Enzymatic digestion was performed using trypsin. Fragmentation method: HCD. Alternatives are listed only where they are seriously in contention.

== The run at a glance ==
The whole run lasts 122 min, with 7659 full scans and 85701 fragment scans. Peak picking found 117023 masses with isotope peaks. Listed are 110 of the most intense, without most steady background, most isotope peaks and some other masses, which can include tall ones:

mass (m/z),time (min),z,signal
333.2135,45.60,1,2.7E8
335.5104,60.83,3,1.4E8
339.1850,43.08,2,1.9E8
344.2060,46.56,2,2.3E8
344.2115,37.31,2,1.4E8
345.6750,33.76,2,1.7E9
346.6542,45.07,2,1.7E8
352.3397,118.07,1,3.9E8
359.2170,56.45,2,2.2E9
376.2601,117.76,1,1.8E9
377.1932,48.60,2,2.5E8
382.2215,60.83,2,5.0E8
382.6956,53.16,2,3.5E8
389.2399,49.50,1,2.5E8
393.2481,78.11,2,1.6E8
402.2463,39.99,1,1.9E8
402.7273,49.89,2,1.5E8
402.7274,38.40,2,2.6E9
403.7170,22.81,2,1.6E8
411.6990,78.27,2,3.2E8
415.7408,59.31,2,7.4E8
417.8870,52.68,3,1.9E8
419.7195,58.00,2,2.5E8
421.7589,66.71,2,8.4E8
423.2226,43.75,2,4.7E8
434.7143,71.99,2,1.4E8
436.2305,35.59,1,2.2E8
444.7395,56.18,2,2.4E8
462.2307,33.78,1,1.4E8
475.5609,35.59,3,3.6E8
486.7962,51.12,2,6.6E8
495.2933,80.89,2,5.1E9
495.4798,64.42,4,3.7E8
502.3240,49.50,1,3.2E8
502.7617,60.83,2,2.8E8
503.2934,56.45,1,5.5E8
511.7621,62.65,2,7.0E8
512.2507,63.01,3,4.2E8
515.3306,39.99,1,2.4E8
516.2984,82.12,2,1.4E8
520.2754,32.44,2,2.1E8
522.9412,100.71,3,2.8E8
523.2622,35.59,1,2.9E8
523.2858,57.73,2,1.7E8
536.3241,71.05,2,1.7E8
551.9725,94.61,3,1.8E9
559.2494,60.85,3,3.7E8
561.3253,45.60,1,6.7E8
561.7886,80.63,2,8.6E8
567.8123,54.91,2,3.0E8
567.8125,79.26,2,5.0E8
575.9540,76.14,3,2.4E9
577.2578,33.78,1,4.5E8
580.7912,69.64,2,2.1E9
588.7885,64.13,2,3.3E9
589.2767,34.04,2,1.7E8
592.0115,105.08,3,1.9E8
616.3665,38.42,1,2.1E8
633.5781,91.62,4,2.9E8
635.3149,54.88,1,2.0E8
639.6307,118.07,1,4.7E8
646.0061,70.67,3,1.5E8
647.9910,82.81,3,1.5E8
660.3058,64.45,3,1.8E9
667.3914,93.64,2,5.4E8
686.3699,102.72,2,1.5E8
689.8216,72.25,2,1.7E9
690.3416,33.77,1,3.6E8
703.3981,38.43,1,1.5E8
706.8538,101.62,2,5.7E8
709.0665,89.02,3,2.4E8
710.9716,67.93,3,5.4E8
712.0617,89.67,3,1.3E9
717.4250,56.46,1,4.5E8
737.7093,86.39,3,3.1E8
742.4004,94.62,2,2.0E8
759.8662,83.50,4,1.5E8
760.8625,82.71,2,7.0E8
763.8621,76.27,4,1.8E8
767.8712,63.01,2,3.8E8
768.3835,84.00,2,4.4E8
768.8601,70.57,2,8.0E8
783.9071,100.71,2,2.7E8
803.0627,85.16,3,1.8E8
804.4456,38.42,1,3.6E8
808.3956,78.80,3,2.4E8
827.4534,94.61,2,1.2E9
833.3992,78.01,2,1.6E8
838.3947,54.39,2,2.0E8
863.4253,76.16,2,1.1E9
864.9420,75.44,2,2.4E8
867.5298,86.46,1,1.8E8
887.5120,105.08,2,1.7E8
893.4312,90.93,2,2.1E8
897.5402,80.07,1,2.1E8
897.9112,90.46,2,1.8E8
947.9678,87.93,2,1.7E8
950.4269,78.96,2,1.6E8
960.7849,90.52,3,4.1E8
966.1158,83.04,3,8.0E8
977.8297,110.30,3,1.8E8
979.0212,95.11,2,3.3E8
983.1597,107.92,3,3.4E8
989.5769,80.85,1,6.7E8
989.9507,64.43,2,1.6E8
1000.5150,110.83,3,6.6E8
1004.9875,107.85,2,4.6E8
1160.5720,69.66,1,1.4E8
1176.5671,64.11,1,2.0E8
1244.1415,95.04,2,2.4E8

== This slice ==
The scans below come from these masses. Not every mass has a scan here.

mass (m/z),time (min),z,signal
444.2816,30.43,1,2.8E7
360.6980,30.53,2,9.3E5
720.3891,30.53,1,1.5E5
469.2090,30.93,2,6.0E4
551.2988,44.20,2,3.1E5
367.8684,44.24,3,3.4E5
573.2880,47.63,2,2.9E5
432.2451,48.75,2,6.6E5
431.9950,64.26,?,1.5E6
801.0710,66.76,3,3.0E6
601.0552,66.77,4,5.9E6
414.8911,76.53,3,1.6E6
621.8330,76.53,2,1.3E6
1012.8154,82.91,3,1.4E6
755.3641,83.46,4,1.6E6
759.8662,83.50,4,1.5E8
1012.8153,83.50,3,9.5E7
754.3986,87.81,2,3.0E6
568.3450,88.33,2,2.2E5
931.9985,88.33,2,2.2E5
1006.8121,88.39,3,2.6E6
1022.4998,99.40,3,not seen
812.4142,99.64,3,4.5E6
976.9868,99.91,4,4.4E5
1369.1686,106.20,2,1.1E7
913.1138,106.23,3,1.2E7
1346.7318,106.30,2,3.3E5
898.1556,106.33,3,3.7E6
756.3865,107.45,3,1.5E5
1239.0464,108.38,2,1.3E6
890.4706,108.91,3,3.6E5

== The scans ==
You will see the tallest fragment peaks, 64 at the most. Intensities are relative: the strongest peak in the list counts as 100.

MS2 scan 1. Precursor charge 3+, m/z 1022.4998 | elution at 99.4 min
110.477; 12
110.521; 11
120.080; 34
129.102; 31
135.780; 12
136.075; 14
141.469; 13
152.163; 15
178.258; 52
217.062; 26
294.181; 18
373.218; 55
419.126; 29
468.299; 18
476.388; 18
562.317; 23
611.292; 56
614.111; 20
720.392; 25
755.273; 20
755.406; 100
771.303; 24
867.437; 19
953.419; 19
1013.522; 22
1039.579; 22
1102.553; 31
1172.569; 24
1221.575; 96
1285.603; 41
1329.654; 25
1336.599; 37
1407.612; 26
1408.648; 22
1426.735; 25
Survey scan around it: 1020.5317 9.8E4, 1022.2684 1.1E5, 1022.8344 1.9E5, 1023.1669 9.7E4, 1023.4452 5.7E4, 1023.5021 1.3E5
Peak annotations:
* 562.317 = y(5)+
* 720.392 = y(7)+ +SA
* 1221.575 = y(11)+
* 611.292 = y(11)++
* 1336.599 = y(12)+ +D
* 217.062 = b(1)+ +[+42.0106]-C[+71.0371]
* 419.126 = b(3)+ +DS
* 1285.603 = b(12)+
* 129.102 = y(1)-H2O+
* 771.303 = b(7)-H2O+
* 120.080 = F immonium
Rank 1: [+42.0106]-C[+71.0371]DSPATTGKPTILFIADPC[+71.0371]ETSATLNSK [90%]

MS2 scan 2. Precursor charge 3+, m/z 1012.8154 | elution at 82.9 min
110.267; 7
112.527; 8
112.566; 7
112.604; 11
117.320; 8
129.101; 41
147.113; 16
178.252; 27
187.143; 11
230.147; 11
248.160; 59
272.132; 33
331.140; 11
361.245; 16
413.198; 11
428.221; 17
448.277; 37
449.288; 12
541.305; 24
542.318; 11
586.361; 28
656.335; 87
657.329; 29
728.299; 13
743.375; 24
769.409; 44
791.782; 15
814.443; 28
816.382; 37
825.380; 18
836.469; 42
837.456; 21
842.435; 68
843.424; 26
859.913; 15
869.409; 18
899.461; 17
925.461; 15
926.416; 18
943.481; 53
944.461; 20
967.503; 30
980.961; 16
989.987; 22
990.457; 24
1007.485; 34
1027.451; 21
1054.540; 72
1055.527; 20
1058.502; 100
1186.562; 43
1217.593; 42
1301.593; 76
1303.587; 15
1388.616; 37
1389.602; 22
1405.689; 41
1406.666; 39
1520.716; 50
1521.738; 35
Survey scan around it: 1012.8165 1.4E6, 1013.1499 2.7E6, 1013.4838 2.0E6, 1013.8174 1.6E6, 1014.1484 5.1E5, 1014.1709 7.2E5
Peak annotations:
* 147.113 = y(1)+ +K
* 248.160 = y(2)+ +T
* 361.245 = y(3)+ +L
* 448.277 = y(4)+ +S
* 836.469 = y(8)+
* 967.503 = y(9)+ +M
* 1054.540 = y(10)+ +S
* 1217.593 = y(11)+ +Y
* 1405.689 = y(13)+ +ST
* 1520.716 = y(14)+ +D
* 989.987 = y(18)++
* 272.132 = b(2)+ +RD
* 428.221 = b(4)+ +GV
* 541.305 = b(5)+ +L
* 656.335 = b(6)+ +D
* 743.375 = b(7)+ +S
* 842.435 = b(8)+ +V
* 943.481 = b(9)+ +T
* 1058.502 = b(10)+ +D
* 1186.562 = b(11)+ +Q
* 1301.593 = b(12)+ +D
* 1388.616 = b(13)+ +S
* 816.382 = b(15)++ +KD
* 129.101 = y(1)-H2O+
* 230.147 = y(2)-H2O+
* 859.913 = y(16)-NH3++
* 980.961 = y(18)-H2O++
* 925.461 = b(9)-H2O+
* 814.443 = a(8)+
Rank 1: RDGVLDSVTDQDSKDSTYSMSSTLSLTK [99%]

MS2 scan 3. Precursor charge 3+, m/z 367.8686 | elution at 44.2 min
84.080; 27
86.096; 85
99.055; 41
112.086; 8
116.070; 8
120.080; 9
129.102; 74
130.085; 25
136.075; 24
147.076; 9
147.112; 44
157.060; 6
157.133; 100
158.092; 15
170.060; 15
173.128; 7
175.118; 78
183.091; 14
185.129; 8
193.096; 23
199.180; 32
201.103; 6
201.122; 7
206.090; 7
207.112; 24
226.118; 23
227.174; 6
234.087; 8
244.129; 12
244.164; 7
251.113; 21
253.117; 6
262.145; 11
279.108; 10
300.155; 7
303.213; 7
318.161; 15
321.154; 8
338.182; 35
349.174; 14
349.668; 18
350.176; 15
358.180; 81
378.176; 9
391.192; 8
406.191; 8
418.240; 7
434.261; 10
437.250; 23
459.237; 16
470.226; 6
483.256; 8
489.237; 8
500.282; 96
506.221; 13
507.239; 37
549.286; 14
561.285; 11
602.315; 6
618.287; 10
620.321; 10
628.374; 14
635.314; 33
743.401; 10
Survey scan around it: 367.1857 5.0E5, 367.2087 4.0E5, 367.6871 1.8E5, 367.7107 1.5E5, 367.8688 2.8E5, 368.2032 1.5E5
Peak annotations:
* 175.118 = y(1)+ +R
* 500.282 = y(4)+ +PID
* 628.374 = y(5)+ +K
* 743.401 = y(6)+ +D
* 459.237 = y(8)++ +SS
* 185.129 = b(2)+ +AI
* 602.315 = b(6)+
* 158.092 = y(1)-NH3+
* 483.256 = y(4)-NH3+
* 157.133 = a(2)+
* 244.164 = a(3)+
* 84.080 = K-NH3 immonium
* 86.096 = L/I immonium
* 112.086 = R-NH3 immonium
Rank 1: AISSDKPIDR [99%]

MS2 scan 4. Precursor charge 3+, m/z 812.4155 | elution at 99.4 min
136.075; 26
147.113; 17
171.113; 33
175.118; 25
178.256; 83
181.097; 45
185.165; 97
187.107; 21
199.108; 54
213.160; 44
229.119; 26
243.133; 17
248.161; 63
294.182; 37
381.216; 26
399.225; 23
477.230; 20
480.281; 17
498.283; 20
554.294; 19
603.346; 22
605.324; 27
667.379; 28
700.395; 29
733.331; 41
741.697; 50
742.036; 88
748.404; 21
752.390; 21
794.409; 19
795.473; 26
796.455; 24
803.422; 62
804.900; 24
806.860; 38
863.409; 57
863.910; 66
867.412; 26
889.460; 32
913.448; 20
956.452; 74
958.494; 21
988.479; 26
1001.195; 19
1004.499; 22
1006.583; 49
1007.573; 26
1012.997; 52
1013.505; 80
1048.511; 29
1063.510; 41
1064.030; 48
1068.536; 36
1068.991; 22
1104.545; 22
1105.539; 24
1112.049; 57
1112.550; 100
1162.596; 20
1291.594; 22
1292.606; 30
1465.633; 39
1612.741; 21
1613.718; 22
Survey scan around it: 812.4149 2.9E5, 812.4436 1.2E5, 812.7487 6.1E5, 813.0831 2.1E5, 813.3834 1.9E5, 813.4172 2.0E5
Peak annotations:
* 147.113 = y(1)+ +K
* 248.161 = y(2)+ +T
* 477.230 = y(4)+ +ND
* 605.324 = y(5)+ +K
* 752.390 = y(6)+ +F
* 889.460 = y(7)+ +H
* 1004.499 = y(8)+ +D
* 1105.539 = y(9)+ +T
* 1291.594 = y(11)+ +GE
* 1465.633 = y(12)+ +C[+71.0371]
* 733.331 = y(12)++
* 806.860 = y(13)++ +F
* 863.409 = y(14)++ +L
* 956.452 = y(16)++ +SV
* 1012.997 = y(17)++ +L
* 1063.510 = y(18)++ +T
* 1112.049 = y(19)++ +P
* 741.697 = y(19)+++
* 213.160 = b(2)+ +VL
* 185.165 = a(2)+
* 399.225 = int(PTLS)
* 742.036 = y(19)+++ M+1
* 863.910 = y(14)++ M+1
* 1013.505 = y(17)++ M+1
* 1112.550 = y(19)++ M+1
* 1292.606 = y(11)+ M+1
Rank 1: VLPTLSVLFC[+71.0371]GETDHFKNDTK [40%]

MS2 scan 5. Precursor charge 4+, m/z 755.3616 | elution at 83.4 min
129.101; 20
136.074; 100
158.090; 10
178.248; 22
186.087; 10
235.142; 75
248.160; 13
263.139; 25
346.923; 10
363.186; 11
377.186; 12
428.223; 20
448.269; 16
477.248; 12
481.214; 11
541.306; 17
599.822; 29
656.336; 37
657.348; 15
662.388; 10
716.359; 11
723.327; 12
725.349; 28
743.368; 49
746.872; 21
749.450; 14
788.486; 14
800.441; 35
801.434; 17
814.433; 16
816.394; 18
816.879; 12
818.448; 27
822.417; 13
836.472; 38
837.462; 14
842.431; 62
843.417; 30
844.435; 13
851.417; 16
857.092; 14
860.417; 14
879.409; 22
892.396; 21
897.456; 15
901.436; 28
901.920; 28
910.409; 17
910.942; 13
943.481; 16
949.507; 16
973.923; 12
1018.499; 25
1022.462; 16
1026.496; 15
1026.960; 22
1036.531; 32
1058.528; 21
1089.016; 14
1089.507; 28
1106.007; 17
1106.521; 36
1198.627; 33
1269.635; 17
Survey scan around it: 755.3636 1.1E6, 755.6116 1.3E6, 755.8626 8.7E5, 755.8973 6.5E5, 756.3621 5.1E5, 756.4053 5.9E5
Peak annotations:
* 248.160 = y(2)+ +TK
* 448.269 = y(4)+ +SL
* 749.450 = y(7)+ +STL
* 836.472 = y(8)+ +S
* 1036.531 = y(10)+ +S[Dehydrated]M
* 1089.016 = y(20)++
* 428.223 = b(4)+
* 541.306 = b(5)+ +L
* 656.336 = b(6)+ +D
* 743.368 = b(7)+ +S
* 842.431 = b(8)+ +V
* 943.481 = b(9)+ +T
* 1058.528 = b(10)+ +D
* 816.394 = b(15)++
* 910.409 = b(17)++ +ST
* 129.101 = y(1)-H2O+
* 818.448 = y(8)-H2O+
* 949.507 = y(9)-H2O+
* 725.349 = b(7)-H2O+
* 363.186 = b(7)-H2O++
* 901.920 = b(17)-NH3++
* 136.074 = Y immonium
Rank 1: RDGVLDSVTDQDSKDSTYS[Dehydrated]MSSTLSLTK [35%]; RDGVLDSVTDQDSKDSTYSMS[Dehydrated]STLSLTK [30%]; RDGVLDSVTDQDSKDSTYSMSST[Dehydrated]LSLTK [10%]; RDGVLDSVTDQDSKDSTYSMSS[Dehydrated]TLSLTK [5%]

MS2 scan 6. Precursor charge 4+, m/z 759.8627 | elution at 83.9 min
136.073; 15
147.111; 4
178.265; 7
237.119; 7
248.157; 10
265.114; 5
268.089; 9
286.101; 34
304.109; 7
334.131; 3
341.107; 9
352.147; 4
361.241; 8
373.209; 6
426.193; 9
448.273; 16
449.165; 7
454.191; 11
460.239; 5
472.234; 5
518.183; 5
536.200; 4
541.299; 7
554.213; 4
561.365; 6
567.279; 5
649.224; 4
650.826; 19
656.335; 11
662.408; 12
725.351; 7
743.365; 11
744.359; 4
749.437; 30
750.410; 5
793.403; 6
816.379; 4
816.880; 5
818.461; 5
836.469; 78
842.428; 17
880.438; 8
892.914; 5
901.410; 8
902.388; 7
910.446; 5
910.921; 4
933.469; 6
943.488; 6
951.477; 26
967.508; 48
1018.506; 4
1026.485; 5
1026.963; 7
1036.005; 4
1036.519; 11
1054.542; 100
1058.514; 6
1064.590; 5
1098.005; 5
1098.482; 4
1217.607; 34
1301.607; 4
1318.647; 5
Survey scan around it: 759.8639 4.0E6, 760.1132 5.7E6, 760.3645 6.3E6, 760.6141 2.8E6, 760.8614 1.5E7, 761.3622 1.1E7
Same neutral mass as scan 2, at another charge. The peaks in common include that scan's y(1)+, y(2)+, y(3)+, y(4)+, y(8)+, y(9)+, y(10)+ and y(11)+.
Peak annotations:
* 147.111 = y(1)+ +K
* 248.157 = y(2)+ +T
* 361.241 = y(3)+ +L
* 448.273 = y(4)+ +S
* 561.365 = y(5)+ +L
* 662.408 = y(6)+ +T
* 749.437 = y(7)+ +S
* 836.469 = y(8)+ +S
* 967.508 = y(9)+ +M
* 1054.542 = y(10)+ +S
* 1217.607 = y(11)+ +Y
* 1318.647 = y(12)+ +T
* 1098.005 = y(20)++
* 541.299 = b(5)+
* 656.335 = b(6)+ +D
* 743.365 = b(7)+ +S
* 842.428 = b(8)+ +V
* 943.488 = b(9)+ +T
* 1058.514 = b(10)+ +D
* 1301.607 = b(12)+ +QD
* 816.379 = b(15)++ +SKD
* 818.461 = y(8)-H2O+
* 1036.519 = y(10)-H2O+
* 650.826 = y(12)-H2O++
* 725.351 = b(7)-H2O+
* 901.410 = b(17)-H2O++
* 1026.963 = b(19)-NH3++
* 352.147 = int(STY)
* 136.073 = Y immonium
* 816.880 = b(15)++ M+1
Rank 1: RDGVLDSVTDQDSKDSTYSMSSTLSLTK [99%]

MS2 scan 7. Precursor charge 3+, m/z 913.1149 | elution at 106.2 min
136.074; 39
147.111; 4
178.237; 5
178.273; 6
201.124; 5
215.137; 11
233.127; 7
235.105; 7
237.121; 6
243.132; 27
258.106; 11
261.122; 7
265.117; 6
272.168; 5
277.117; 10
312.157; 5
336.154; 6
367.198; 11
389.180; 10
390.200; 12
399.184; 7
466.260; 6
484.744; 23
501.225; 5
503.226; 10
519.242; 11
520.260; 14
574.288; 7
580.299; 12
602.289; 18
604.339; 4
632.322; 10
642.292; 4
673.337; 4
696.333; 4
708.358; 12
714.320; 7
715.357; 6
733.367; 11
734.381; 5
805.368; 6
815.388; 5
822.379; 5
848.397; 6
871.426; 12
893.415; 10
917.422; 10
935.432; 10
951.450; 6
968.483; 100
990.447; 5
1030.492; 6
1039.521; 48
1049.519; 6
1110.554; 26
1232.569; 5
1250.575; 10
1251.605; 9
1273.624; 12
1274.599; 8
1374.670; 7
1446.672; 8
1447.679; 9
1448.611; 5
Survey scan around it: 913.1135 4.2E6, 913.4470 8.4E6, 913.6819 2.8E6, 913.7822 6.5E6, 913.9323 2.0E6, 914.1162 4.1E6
Peak annotations:
* 147.111 = y(1)+ +K
* 367.198 = y(3)+ +GY
* 466.260 = y(4)+ +V
* 580.299 = y(5)+ +N
* 708.358 = y(6)+ +Q
* 871.426 = y(7)+ +Y
* 968.483 = y(8)+ +P
* 484.744 = y(8)++
* 1039.521 = y(9)+ +A
* 520.260 = y(9)++
* 1110.554 = y(10)+ +A
* 1273.624 = y(11)+ +Y
* 1374.670 = y(12)+ +T
* 243.132 = b(2)+ +LE
* 390.200 = b(3)+ +F
* 519.242 = b(4)+ +E
* 632.322 = b(5)+ +L
* 733.367 = b(6)+ +T
* 848.397 = b(7)+ +D
* 935.432 = b(8)+ +S
* 1250.575 = b(11)+ +LSD
* 951.450 = y(8)-NH3+
* 893.415 = y(16)-NH3++
* 501.225 = b(4)-H2O+
* 715.357 = b(6)-H2O+
* 917.422 = b(8)-H2O+
* 1030.492 = b(9)-H2O+
* 1232.569 = b(11)-H2O+
* 1446.672 = b(13)-H2O+
* 215.137 = a(2)+
* 201.124 = int(SL)
* 233.127 = int(PY-CO)
* 235.105 = int(YA)
* 237.121 = int(TY-CO)
* 261.122 = int(PY)
* 265.117 = int(TY)
* 277.117 = int(EF)
* 336.154 = int(TYA)
* 389.180 = int(PYQ)
* 602.289 = int(PYQNV)
* 136.074 = Y immonium
* 1447.679 = b(13)-H2O+ M+1
Rank 1: LEFELTDSLSDITYAAPYQNVGYK [99%]

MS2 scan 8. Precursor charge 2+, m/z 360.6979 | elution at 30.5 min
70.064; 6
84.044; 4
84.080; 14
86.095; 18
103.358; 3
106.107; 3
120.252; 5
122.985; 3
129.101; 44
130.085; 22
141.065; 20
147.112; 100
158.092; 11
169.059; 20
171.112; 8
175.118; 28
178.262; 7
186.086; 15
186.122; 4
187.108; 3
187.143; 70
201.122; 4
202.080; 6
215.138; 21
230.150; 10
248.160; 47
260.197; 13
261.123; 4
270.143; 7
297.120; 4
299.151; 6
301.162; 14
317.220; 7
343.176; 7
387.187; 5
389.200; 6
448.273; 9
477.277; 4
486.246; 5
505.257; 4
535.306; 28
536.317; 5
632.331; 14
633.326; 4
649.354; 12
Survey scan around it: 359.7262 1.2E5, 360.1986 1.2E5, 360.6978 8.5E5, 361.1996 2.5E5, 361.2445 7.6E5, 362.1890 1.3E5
Peak annotations:
* 147.112 = y(1)+ +K
* 248.160 = y(2)+ +T
* 448.273 = y(4)+ +SI
* 535.306 = y(5)+ +S
* 649.354 = y(6)+ +N
* 186.086 = b(2)+ +AN
* 129.101 = y(1)-H2O+
* 130.085 = y(1)-NH3+
* 230.150 = y(2)-H2O+
* 632.331 = y(6)-NH3+
* 169.059 = b(2)-NH3+
* 158.092 = a(2)+
* 187.143 = int(IT-CO)
* 201.122 = int(SI)
* 202.080 = int(NS)
* 215.138 = int(IT)
* 389.200 = int(SSIT)
* 84.080 = K-NH3 immonium
* 86.095 = L/I immonium
Rank 1: ANSSITK [85%]

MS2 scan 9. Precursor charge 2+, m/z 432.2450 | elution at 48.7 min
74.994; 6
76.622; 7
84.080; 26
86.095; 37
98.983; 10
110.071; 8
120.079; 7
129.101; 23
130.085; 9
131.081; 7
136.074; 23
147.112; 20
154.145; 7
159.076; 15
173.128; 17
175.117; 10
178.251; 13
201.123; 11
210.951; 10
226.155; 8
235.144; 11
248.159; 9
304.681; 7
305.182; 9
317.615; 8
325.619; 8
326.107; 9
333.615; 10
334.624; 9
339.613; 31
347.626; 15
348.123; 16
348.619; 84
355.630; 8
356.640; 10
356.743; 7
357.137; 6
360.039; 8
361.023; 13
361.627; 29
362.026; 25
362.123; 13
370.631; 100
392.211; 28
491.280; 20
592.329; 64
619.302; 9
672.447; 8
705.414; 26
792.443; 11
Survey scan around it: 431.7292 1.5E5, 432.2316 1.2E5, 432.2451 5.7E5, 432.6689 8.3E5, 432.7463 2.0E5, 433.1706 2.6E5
Peak annotations:
* 147.112 = y(1)+ +K
* 248.159 = y(2)+ +T
* 305.182 = y(3)+ +G
* 392.211 = y(4)+ +S
* 491.280 = y(5)+ +V
* 592.329 = y(6)+ +T
* 705.414 = y(7)+ +I
* 792.443 = y(8)+ +S
* 159.076 = b(2)+ +AS
* 129.101 = y(1)-H2O+
* 130.085 = y(1)-NH3+
* 131.081 = a(2)+
* 84.080 = K-NH3 immonium
* 86.095 = L/I immonium
Rank 1: ASITVSGTK [99%]

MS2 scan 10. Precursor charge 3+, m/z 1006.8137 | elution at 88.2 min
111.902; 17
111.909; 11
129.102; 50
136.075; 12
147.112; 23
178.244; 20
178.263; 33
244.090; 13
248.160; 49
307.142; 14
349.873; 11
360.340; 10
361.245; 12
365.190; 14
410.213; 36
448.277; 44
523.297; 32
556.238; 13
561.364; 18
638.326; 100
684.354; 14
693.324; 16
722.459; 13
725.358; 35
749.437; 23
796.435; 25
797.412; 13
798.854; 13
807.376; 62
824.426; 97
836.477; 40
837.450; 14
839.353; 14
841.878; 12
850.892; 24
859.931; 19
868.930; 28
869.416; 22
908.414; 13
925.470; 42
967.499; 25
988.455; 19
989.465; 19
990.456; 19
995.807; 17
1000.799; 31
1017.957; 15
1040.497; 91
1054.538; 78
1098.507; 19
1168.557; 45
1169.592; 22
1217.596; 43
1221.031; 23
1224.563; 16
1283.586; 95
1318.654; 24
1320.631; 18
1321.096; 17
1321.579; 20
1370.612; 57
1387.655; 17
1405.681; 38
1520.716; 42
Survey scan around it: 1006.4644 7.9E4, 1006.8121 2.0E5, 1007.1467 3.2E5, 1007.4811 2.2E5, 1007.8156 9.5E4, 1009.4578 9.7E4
Against scan 6, the neutral mass is about 18.00 Da lighter. Shared peaks include scan 6's y(4)+, y(5)+, y(7)+, y(8)+, y(9)+, y(10)+, y(11)+ and y(12)+. Shifted by that mass: that scan's b(5)+ to 523.297, b(6)+ to 638.326, b(7)+ to 725.358, b(8)+ to 824.426, b(9)+ to 925.470.
Peak annotations:
* 147.112 = y(1)+ +K
* 248.160 = y(2)+ +T
* 361.245 = y(3)+ +L
* 448.277 = y(4)+ +S
* 561.364 = y(5)+ +L
* 749.437 = y(7)+ +ST
* 836.477 = y(8)+ +S
* 967.499 = y(9)+ +M
* 1054.538 = y(10)+ +S
* 1217.596 = y(11)+ +Y
* 1318.654 = y(12)+ +T
* 1405.681 = y(13)+ +S
* 1520.716 = y(14)+ +D
* 410.213 = b(4)+
* 523.297 = b(5)+ +L
* 638.326 = b(6)+ +D
* 725.358 = b(7)+ +S
* 824.426 = b(8)+ +V
* 925.470 = b(9)+ +T
* 1040.497 = b(10)+ +D
* 1168.557 = b(11)+ +Q
* 1283.586 = b(12)+ +D
* 1370.612 = b(13)+ +S
* 807.376 = b(15)++ +KD
* 850.892 = b(16)++ +S
* 129.102 = y(1)-H2O+
* 1387.655 = y(13)-H2O+
* 798.854 = b(15)-NH3++
* 841.878 = b(16)-H2O++
* 1017.957 = b(19)-NH3++
* 1221.031 = b(23)-NH3++
* 1321.096 = b(25)-NH3++
* 796.435 = a(8)+
* 1000.799 = prec-H2O+++
* 244.090 = int(DQ)
* 136.075 = Y immonium
Rank 1: RD[Dehydrated]GVLDSVTDQDSKDSTYSMSSTLSLTK [85%]

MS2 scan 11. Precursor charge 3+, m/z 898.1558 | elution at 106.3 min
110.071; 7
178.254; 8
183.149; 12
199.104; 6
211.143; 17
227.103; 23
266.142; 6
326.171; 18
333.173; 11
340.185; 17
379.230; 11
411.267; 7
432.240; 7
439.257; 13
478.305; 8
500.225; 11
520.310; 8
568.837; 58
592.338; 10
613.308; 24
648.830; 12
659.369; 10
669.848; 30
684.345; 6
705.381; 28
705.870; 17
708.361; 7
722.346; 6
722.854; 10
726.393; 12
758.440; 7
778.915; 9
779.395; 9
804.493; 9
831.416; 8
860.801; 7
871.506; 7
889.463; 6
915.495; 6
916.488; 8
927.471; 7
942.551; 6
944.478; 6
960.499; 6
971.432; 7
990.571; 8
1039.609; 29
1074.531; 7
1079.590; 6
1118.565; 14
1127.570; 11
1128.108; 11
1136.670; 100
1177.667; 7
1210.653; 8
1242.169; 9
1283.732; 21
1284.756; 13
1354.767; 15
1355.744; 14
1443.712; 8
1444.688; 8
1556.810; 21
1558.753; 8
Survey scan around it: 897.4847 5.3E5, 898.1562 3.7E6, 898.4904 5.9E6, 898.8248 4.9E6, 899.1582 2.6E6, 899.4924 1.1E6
Peak annotations:
* 333.173 = y(3)+ +ADK
* 432.240 = y(4)+ +V
* 659.369 = y(6)+ +NL
* 758.440 = y(7)+ +V
* 942.551 = y(9)+ +AI
* 1039.609 = y(10)+ +P
* 520.310 = y(10)++
* 1136.670 = y(11)+ +P
* 568.837 = y(11)++
* 1283.732 = y(12)+ +F
* 1354.767 = y(13)+ +A
* 211.143 = b(2)+ +LP
* 340.185 = b(3)+ +E
* 439.257 = b(4)+ +V
* 613.308 = b(5)+ +C[+71.0371]
* 726.393 = b(6)+ +I
* 1210.653 = b(10)+
* 669.848 = b(11)++ +Q
* 1556.810 = b(13)+ +AF
* 778.915 = b(13)++
* 708.361 = b(6)-H2O+
* 183.149 = a(2)+
* 227.103 = int(PE)
* 326.171 = int(PEV)
* 478.305 = int(PPAIV)
* 500.225 = int(YAHQ)
* 110.071 = H immonium
Rank 1: LPEVC[+71.0371]ILYAHQAFPPAIVNLVADK [90%]

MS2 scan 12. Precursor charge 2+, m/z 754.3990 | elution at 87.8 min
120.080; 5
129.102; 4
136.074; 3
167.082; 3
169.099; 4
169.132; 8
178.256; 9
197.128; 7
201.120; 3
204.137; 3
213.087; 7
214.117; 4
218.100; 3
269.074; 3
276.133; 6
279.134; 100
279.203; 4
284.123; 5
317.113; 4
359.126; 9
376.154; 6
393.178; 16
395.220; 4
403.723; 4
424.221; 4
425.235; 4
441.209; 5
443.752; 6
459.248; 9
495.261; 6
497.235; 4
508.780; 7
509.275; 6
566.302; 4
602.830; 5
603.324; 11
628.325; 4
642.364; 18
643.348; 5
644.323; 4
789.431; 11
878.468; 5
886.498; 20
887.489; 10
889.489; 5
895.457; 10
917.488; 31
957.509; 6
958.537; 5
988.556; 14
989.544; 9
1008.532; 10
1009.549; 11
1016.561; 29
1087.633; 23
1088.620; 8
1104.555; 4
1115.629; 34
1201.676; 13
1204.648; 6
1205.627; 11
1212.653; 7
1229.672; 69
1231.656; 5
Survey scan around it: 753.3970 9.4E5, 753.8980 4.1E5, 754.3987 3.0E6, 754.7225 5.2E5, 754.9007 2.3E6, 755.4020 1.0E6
Peak annotations:
* 279.134 = y(2)+ +PY
* 393.178 = y(3)+ +N
* 642.364 = b(6)+
* 789.431 = b(7)+ +F
* 395.220 = b(7)++
* 917.488 = b(8)+ +Q
* 459.248 = b(8)++
* 1016.561 = b(9)+ +V
* 508.780 = b(9)++
* 1115.629 = b(10)+ +V
* 1229.672 = b(11)+ +N
* 376.154 = y(3)-NH3+
* 1212.653 = b(11)-NH3+
* 889.489 = a(8)+
* 1087.633 = a(10)+
* 1201.676 = a(11)+
* 120.080 = F immonium
* 136.074 = Y immonium
Rank 1: RVLSGEFQVVNPY [99%]

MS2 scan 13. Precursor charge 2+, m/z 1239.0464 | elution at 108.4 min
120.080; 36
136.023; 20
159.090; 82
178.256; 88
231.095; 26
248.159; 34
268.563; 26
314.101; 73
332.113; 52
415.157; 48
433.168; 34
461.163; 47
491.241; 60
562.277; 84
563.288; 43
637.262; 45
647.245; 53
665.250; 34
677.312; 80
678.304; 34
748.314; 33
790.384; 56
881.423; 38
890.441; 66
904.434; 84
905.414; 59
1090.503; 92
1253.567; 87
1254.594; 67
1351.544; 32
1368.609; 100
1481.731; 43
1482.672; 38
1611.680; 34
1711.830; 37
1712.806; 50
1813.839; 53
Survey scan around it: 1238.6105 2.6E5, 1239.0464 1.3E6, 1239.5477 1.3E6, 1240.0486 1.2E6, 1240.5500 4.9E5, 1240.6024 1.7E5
Peak annotations:
* 248.159 = y(2)+ +TK
* 491.241 = y(4)+ +NE
* 562.277 = y(5)+ +A
* 677.312 = y(6)+ +D
* 790.384 = y(7)+ +L
* 904.434 = y(8)+ +N
* 1090.503 = y(9)+ +W
* 1253.567 = y(10)+ +Y
* 1368.609 = y(11)+ +D
* 332.113 = b(3)+ +EDS
* 665.250 = b(5)+ +FW
* 1351.544 = y(11)-NH3+
* 314.101 = b(3)-H2O+
* 461.163 = b(4)-H2O+
* 647.245 = b(5)-H2O+
* 231.095 = int(TE)
* 120.080 = F immonium
* 159.090 = W immonium
Rank 1: EDSFWTTELDYWNLDANETK [99%]

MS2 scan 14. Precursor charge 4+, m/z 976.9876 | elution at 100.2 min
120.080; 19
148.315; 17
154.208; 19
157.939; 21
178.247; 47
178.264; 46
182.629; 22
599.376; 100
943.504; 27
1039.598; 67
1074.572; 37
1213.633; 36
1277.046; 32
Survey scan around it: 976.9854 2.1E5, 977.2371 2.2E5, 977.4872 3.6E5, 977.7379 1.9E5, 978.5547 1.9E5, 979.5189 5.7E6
Peak annotations:
* 599.376 = y(5)+
* 1039.598 = y(9)+
* 1213.633 = y(10)+ +C[+71.0371]
* 1074.572 = b(10)+
* 120.080 = F immonium
Rank 1: KSDSVEITTIC[+71.0371]PDVENSQFVVQSNC[+71.0371]PETIPEILK [60%]

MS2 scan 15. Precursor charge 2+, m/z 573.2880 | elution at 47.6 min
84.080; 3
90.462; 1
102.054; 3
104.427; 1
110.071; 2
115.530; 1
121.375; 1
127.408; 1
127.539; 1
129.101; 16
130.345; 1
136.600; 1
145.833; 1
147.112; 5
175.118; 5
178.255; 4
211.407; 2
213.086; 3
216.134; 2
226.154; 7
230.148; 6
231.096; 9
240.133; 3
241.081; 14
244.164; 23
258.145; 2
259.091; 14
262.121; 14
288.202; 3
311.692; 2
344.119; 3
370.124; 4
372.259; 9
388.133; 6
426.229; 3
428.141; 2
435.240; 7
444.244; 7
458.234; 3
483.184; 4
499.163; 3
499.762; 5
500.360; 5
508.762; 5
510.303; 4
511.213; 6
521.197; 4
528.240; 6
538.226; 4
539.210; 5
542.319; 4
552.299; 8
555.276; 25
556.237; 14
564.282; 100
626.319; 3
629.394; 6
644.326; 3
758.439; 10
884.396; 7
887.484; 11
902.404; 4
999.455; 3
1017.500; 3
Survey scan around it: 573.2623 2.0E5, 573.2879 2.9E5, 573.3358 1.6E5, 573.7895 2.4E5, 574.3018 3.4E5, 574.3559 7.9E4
Peak annotations:
* 147.112 = y(1)+ +K
* 244.164 = y(2)+ +P
* 758.439 = y(7)+
* 887.484 = y(8)+ +E
* 444.244 = y(8)++
* 508.762 = y(9)++ +E
* 259.091 = b(2)+ +EE
* 388.133 = b(3)+ +E
* 902.404 = b(8)+
* 999.455 = b(9)+ +P
* 129.101 = y(1)-H2O+
* 226.154 = y(2)-H2O+
* 435.240 = y(8)-H2O++
* 499.762 = y(9)-H2O++
* 241.081 = b(2)-H2O+
* 370.124 = b(3)-H2O+
* 884.396 = b(8)-H2O+
* 102.054 = a(1)+
* 231.096 = a(2)+
* 564.282 = prec-H2O++
* 84.080 = K-NH3 immonium
Rank 1: EEESIKDAPK [98%]

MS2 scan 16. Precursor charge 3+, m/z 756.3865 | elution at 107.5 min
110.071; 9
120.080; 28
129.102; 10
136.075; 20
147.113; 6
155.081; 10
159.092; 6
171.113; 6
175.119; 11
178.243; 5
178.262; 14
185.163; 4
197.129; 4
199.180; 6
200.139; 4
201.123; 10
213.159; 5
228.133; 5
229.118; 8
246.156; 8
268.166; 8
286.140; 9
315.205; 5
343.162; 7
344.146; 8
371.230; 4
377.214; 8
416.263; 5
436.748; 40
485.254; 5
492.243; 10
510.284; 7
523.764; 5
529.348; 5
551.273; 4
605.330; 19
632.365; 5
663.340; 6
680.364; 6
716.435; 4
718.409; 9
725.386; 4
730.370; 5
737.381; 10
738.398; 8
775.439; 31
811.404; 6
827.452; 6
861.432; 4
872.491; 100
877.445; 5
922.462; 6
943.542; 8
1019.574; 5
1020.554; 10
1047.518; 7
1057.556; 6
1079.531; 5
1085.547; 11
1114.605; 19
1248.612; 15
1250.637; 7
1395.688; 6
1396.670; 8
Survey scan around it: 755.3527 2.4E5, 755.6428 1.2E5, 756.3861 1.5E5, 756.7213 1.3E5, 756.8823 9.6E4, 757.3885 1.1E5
Peak annotations:
* 175.119 = y(1)+ +R
* 377.214 = y(3)+ +TT
* 492.243 = y(4)+ +D
* 605.330 = y(5)+ +L
* 718.409 = y(6)+ +I
* 775.439 = y(7)+ +G
* 872.491 = y(8)+ +P
* 436.748 = y(8)++
* 1019.574 = y(9)+ +F
* 510.284 = y(9)++
* 229.118 = b(2)+ +ID
* 344.146 = b(3)+ +D
* 827.452 = b(7)+
* 1085.547 = b(9)+ +EE
* 1248.612 = b(10)+ +Y
* 1395.688 = b(11)+ +F
* 201.123 = a(2)+
* 155.081 = int(PG)
* 171.113 = int(GI)
* 268.166 = int(PGI)
* 371.230 = int(LEK)
* 120.080 = F immonium
* 136.075 = Y immonium
Rank 1: IDDLEKIEEYFPGILDTTR [99%]

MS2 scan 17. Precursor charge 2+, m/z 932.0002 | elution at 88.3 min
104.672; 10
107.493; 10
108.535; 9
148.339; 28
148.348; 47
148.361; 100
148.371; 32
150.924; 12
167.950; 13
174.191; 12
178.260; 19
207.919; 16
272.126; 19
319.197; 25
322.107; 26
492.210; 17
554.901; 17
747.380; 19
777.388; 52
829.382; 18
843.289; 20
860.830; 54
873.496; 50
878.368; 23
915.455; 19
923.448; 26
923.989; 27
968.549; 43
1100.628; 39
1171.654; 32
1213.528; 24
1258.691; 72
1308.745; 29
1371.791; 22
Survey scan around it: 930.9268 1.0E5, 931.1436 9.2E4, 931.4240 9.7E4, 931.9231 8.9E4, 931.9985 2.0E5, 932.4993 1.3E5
Peak annotations:
* 319.197 = y(3)+ +ATK
* 873.496 = y(9)+
* 1100.628 = y(11)+ +QV
* 1171.654 = y(12)+ +A
* 1258.691 = y(13)+ +S
* 1371.791 = y(14)+ +I
* 492.210 = b(5)+
* 272.126 = int(AAE)
* 322.107 = int(SSM[Oxidation])
Rank 1: AVSSM[Oxidation]ISAQVAAEGLIATK [90%]

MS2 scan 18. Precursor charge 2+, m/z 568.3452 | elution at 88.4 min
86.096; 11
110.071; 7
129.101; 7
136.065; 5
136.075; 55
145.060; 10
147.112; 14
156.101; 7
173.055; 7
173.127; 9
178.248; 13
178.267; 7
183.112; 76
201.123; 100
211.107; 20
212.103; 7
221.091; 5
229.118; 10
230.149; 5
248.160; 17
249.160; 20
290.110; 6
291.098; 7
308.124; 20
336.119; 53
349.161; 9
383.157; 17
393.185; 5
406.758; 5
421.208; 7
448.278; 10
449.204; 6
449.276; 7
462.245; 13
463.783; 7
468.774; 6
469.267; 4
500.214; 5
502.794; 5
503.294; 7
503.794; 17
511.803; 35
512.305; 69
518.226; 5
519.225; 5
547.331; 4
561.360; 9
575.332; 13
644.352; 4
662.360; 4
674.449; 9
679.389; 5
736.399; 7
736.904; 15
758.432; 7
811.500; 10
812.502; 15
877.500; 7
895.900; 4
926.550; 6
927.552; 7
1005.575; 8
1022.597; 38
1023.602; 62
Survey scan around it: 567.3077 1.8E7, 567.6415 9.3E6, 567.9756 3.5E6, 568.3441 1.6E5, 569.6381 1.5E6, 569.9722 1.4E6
Peak annotations:
* 147.112 = y(1)+ +K
* 248.160 = y(2)+ +T
* 448.278 = y(4)+ +SL
* 561.360 = y(5)+ +I
* 674.449 = y(6)+ +L
* 811.500 = y(7)+ +H
* 1022.597 = y(9)+ +PN
* 511.803 = y(9)++
* 462.245 = b(4)+
* 575.332 = b(5)+ +L
* 129.101 = y(1)-H2O+
* 230.149 = y(2)-H2O+
* 1005.575 = y(9)-NH3+
* 502.794 = y(9)-H2O++
* 503.294 = y(9)-NH3++
* 758.432 = b(7)-NH3+
* 547.331 = a(5)+
* 349.161 = int(PNH)
* 662.360 = int(PNHLIS)
* 86.096 = L/I immonium
* 110.071 = H immonium
Rank 1: IPNHLISLTK [99%]

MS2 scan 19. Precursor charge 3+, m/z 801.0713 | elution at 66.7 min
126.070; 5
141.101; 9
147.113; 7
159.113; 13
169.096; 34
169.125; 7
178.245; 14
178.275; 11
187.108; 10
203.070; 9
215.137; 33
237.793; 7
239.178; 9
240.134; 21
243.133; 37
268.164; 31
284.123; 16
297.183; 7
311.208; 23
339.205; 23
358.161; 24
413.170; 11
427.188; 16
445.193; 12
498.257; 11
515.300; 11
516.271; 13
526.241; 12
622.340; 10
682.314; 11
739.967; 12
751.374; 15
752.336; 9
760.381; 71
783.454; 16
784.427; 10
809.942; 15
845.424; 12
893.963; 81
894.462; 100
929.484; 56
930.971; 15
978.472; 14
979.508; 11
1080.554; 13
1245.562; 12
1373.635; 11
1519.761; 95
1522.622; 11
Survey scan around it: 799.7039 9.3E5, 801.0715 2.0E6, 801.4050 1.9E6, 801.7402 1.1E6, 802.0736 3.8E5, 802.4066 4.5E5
Peak annotations:
* 147.113 = y(1)+ +K
* 978.472 = y(8)+
* 1519.761 = y(13)+
* 760.381 = y(13)++
* 845.424 = y(15)++ +AV
* 893.963 = y(16)++ +P
* 929.484 = y(17)++ +A
* 243.133 = b(2)+ +LE
* 358.161 = b(3)+ +D
* 445.193 = b(4)+ +S
* 979.508 = b(10)+
* 1080.554 = b(11)+ +T
* 751.374 = y(13)-H2O++
* 427.188 = b(4)-H2O+
* 215.137 = a(2)+
* 141.101 = int(AP-CO)
* 159.113 = int(SV-CO)
* 169.096 = int(AP)
* 187.108 = int(SV)
* 240.134 = int(APA)
* 268.164 = int(VAP)
* 339.205 = int(VAPA)
* 894.462 = y(16)++ M+1
Rank 1: LEDSVAPAVPTETIKEDSDEKK [99%]

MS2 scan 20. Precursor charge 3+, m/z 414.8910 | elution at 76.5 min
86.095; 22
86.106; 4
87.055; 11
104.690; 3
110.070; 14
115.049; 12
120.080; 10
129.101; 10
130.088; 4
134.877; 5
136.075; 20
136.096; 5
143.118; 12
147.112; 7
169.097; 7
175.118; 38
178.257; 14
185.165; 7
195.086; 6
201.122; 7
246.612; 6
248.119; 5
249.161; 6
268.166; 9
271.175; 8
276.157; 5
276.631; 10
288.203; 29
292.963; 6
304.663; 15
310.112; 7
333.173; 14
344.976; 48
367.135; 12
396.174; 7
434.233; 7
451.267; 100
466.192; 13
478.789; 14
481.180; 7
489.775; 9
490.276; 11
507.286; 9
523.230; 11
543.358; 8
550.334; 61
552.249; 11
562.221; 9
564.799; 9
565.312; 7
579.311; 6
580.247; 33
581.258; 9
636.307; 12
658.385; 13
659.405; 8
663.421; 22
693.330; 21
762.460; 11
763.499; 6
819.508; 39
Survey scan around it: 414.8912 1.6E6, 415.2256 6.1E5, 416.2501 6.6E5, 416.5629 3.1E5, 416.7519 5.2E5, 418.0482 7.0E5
Peak annotations:
* 175.118 = y(1)+ +R
* 288.203 = y(2)+ +L
* 451.267 = y(3)+ +Y
* 550.334 = y(4)+ +V
* 663.421 = y(5)+ +I
* 819.508 = y(7)+ +GV
* 478.789 = y(8)++ +H
* 115.049 = b(2)+ +GG
* 481.180 = b(6)+
* 580.247 = b(7)+ +V
* 693.330 = b(8)+ +I
* 271.175 = y(2)-NH3+
* 434.233 = y(3)-NH3+
* 87.055 = a(2)+
* 552.249 = a(7)+
* 195.086 = int(GH)
* 367.135 = int(GN[Deamidated]GH)
* 86.095 = L/I immonium
* 110.070 = H immonium
* 136.075 = Y immonium
Rank 1: GGN[Deamidated]GHGVIVYLR [95%]

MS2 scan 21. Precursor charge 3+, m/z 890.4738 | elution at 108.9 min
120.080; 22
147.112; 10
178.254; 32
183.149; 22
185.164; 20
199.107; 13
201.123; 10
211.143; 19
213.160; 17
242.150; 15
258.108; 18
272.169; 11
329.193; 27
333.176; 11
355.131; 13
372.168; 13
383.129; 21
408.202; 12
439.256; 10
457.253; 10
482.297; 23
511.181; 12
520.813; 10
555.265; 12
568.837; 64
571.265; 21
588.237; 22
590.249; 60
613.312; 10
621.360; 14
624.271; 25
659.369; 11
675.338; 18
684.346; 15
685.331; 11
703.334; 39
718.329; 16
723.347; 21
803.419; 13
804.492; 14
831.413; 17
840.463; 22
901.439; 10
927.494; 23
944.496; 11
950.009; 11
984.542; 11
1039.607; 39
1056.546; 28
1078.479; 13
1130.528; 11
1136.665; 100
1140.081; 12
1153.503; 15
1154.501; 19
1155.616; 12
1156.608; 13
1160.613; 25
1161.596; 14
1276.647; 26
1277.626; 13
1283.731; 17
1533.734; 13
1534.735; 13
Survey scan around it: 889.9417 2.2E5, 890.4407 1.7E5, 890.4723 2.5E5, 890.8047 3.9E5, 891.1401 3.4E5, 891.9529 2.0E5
Peak annotations:
* 147.112 = y(1)+ +K
* 333.176 = y(3)+ +AD
* 659.369 = y(6)+ +NLV
* 1039.607 = y(10)+
* 1136.665 = y(11)+ +P
* 568.837 = y(11)++
* 1283.731 = y(12)+ +F
* 927.494 = y(17)++
* 211.143 = b(2)+ +LP
* 439.256 = b(4)+ +EV
* 590.249 = b(5)+ +C[+47.9847]
* 703.334 = b(6)+ +I
* 1533.734 = b(13)+
* 1156.608 = y(21)-H2O++
* 1160.613 = b(21)-NH3++
* 183.149 = a(2)+
* 675.338 = a(6)+
* 185.164 = int(IV-CO)
* 213.160 = int(IV)
* 372.168 = int(YAH)
* 120.080 = F immonium
* 1534.735 = b(13)+ M+1
Rank 1: LPEVC[+47.9847]ILYAHQAFPPAIVNLVADK [40%]

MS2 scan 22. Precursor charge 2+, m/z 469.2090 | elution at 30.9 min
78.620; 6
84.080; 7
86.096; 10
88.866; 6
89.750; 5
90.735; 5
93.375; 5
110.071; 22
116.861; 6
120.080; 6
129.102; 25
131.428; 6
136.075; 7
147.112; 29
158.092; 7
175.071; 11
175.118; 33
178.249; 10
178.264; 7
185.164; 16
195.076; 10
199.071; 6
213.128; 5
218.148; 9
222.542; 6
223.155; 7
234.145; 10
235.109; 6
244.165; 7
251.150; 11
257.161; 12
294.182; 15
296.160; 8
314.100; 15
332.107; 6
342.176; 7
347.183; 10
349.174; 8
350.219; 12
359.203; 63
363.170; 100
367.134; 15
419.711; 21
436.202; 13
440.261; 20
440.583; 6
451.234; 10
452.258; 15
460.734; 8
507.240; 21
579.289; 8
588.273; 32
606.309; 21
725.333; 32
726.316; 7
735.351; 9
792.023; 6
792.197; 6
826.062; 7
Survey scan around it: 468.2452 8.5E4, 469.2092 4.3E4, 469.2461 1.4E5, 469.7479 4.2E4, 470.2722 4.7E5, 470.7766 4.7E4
Peak annotations:
* 147.112 = y(1)+ +K
* 349.174 = y(3)+ +SD
* 436.202 = y(4)+ +S
* 507.240 = y(5)+ +A
* 606.309 = y(6)+ +V
* 735.351 = y(7)+ +E
* 332.107 = b(3)+ +DSE
* 129.102 = y(1)-H2O+
* 314.100 = b(3)-H2O+
* 175.071 = a(2)+
* 84.080 = K-NH3 immonium
Rank 1: DSEVASSDK [99%]

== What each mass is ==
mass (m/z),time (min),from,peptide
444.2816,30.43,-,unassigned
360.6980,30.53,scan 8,ANSSITK
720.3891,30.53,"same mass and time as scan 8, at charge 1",ANSSITK
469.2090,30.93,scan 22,DSEVASSDK
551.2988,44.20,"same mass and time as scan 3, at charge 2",AISSDKPIDR
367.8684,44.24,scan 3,AISSDKPIDR
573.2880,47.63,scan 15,EEESIKDAPK
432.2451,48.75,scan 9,ASITVSGTK
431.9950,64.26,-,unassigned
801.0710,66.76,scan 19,LEDSVAPAVPTETIKEDSDEKK
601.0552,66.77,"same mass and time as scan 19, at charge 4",LEDSVAPAVPTETIKEDSDEKK
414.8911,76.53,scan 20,GGN[Deamidated]GHGVIVYLR
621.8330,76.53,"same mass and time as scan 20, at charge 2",GGN[Deamidated]GHGVIVYLR
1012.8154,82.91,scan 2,RDGVLDSVTDQDSKDSTYSMSSTLSLTK
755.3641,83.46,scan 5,RDGVLDSVTDQDSKDSTYS[Dehydrated]MSSTLSLTK (site uncertain)
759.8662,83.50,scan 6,RDGVLDSVTDQDSKDSTYSMSSTLSLTK
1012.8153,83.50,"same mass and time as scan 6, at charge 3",RDGVLDSVTDQDSKDSTYSMSSTLSLTK
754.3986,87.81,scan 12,RVLSGEFQVVNPY
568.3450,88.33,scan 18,IPNHLISLTK
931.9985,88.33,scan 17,AVSSM[Oxidation]ISAQVAAEGLIATK
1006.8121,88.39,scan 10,RD[Dehydrated]GVLDSVTDQDSKDSTYSMSSTLSLTK
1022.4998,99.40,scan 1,[+42.0106]-C[+71.0371]DSPATTGKPTILFIADPC[+71.0371]ETSATLNSK
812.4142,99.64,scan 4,VLPTLSVLFC[+71.0371]GETDHFKNDTK (only a guess)
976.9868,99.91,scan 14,KSDSVEITTIC[+71.0371]PDVENSQFVVQSNC[+71.0371]PETIPEILK (uncertain)
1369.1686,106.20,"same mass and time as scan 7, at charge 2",LEFELTDSLSDITYAAPYQNVGYK
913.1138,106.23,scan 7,LEFELTDSLSDITYAAPYQNVGYK
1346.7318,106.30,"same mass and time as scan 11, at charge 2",LPEVC[+71.0371]ILYAHQAFPPAIVNLVADK
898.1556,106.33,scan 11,LPEVC[+71.0371]ILYAHQAFPPAIVNLVADK
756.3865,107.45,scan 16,IDDLEKIEEYFPGILDTTR
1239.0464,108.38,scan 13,EDSFWTTELDYWNLDANETK
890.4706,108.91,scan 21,LPEVC[+47.9847]ILYAHQAFPPAIVNLVADK (only a guess)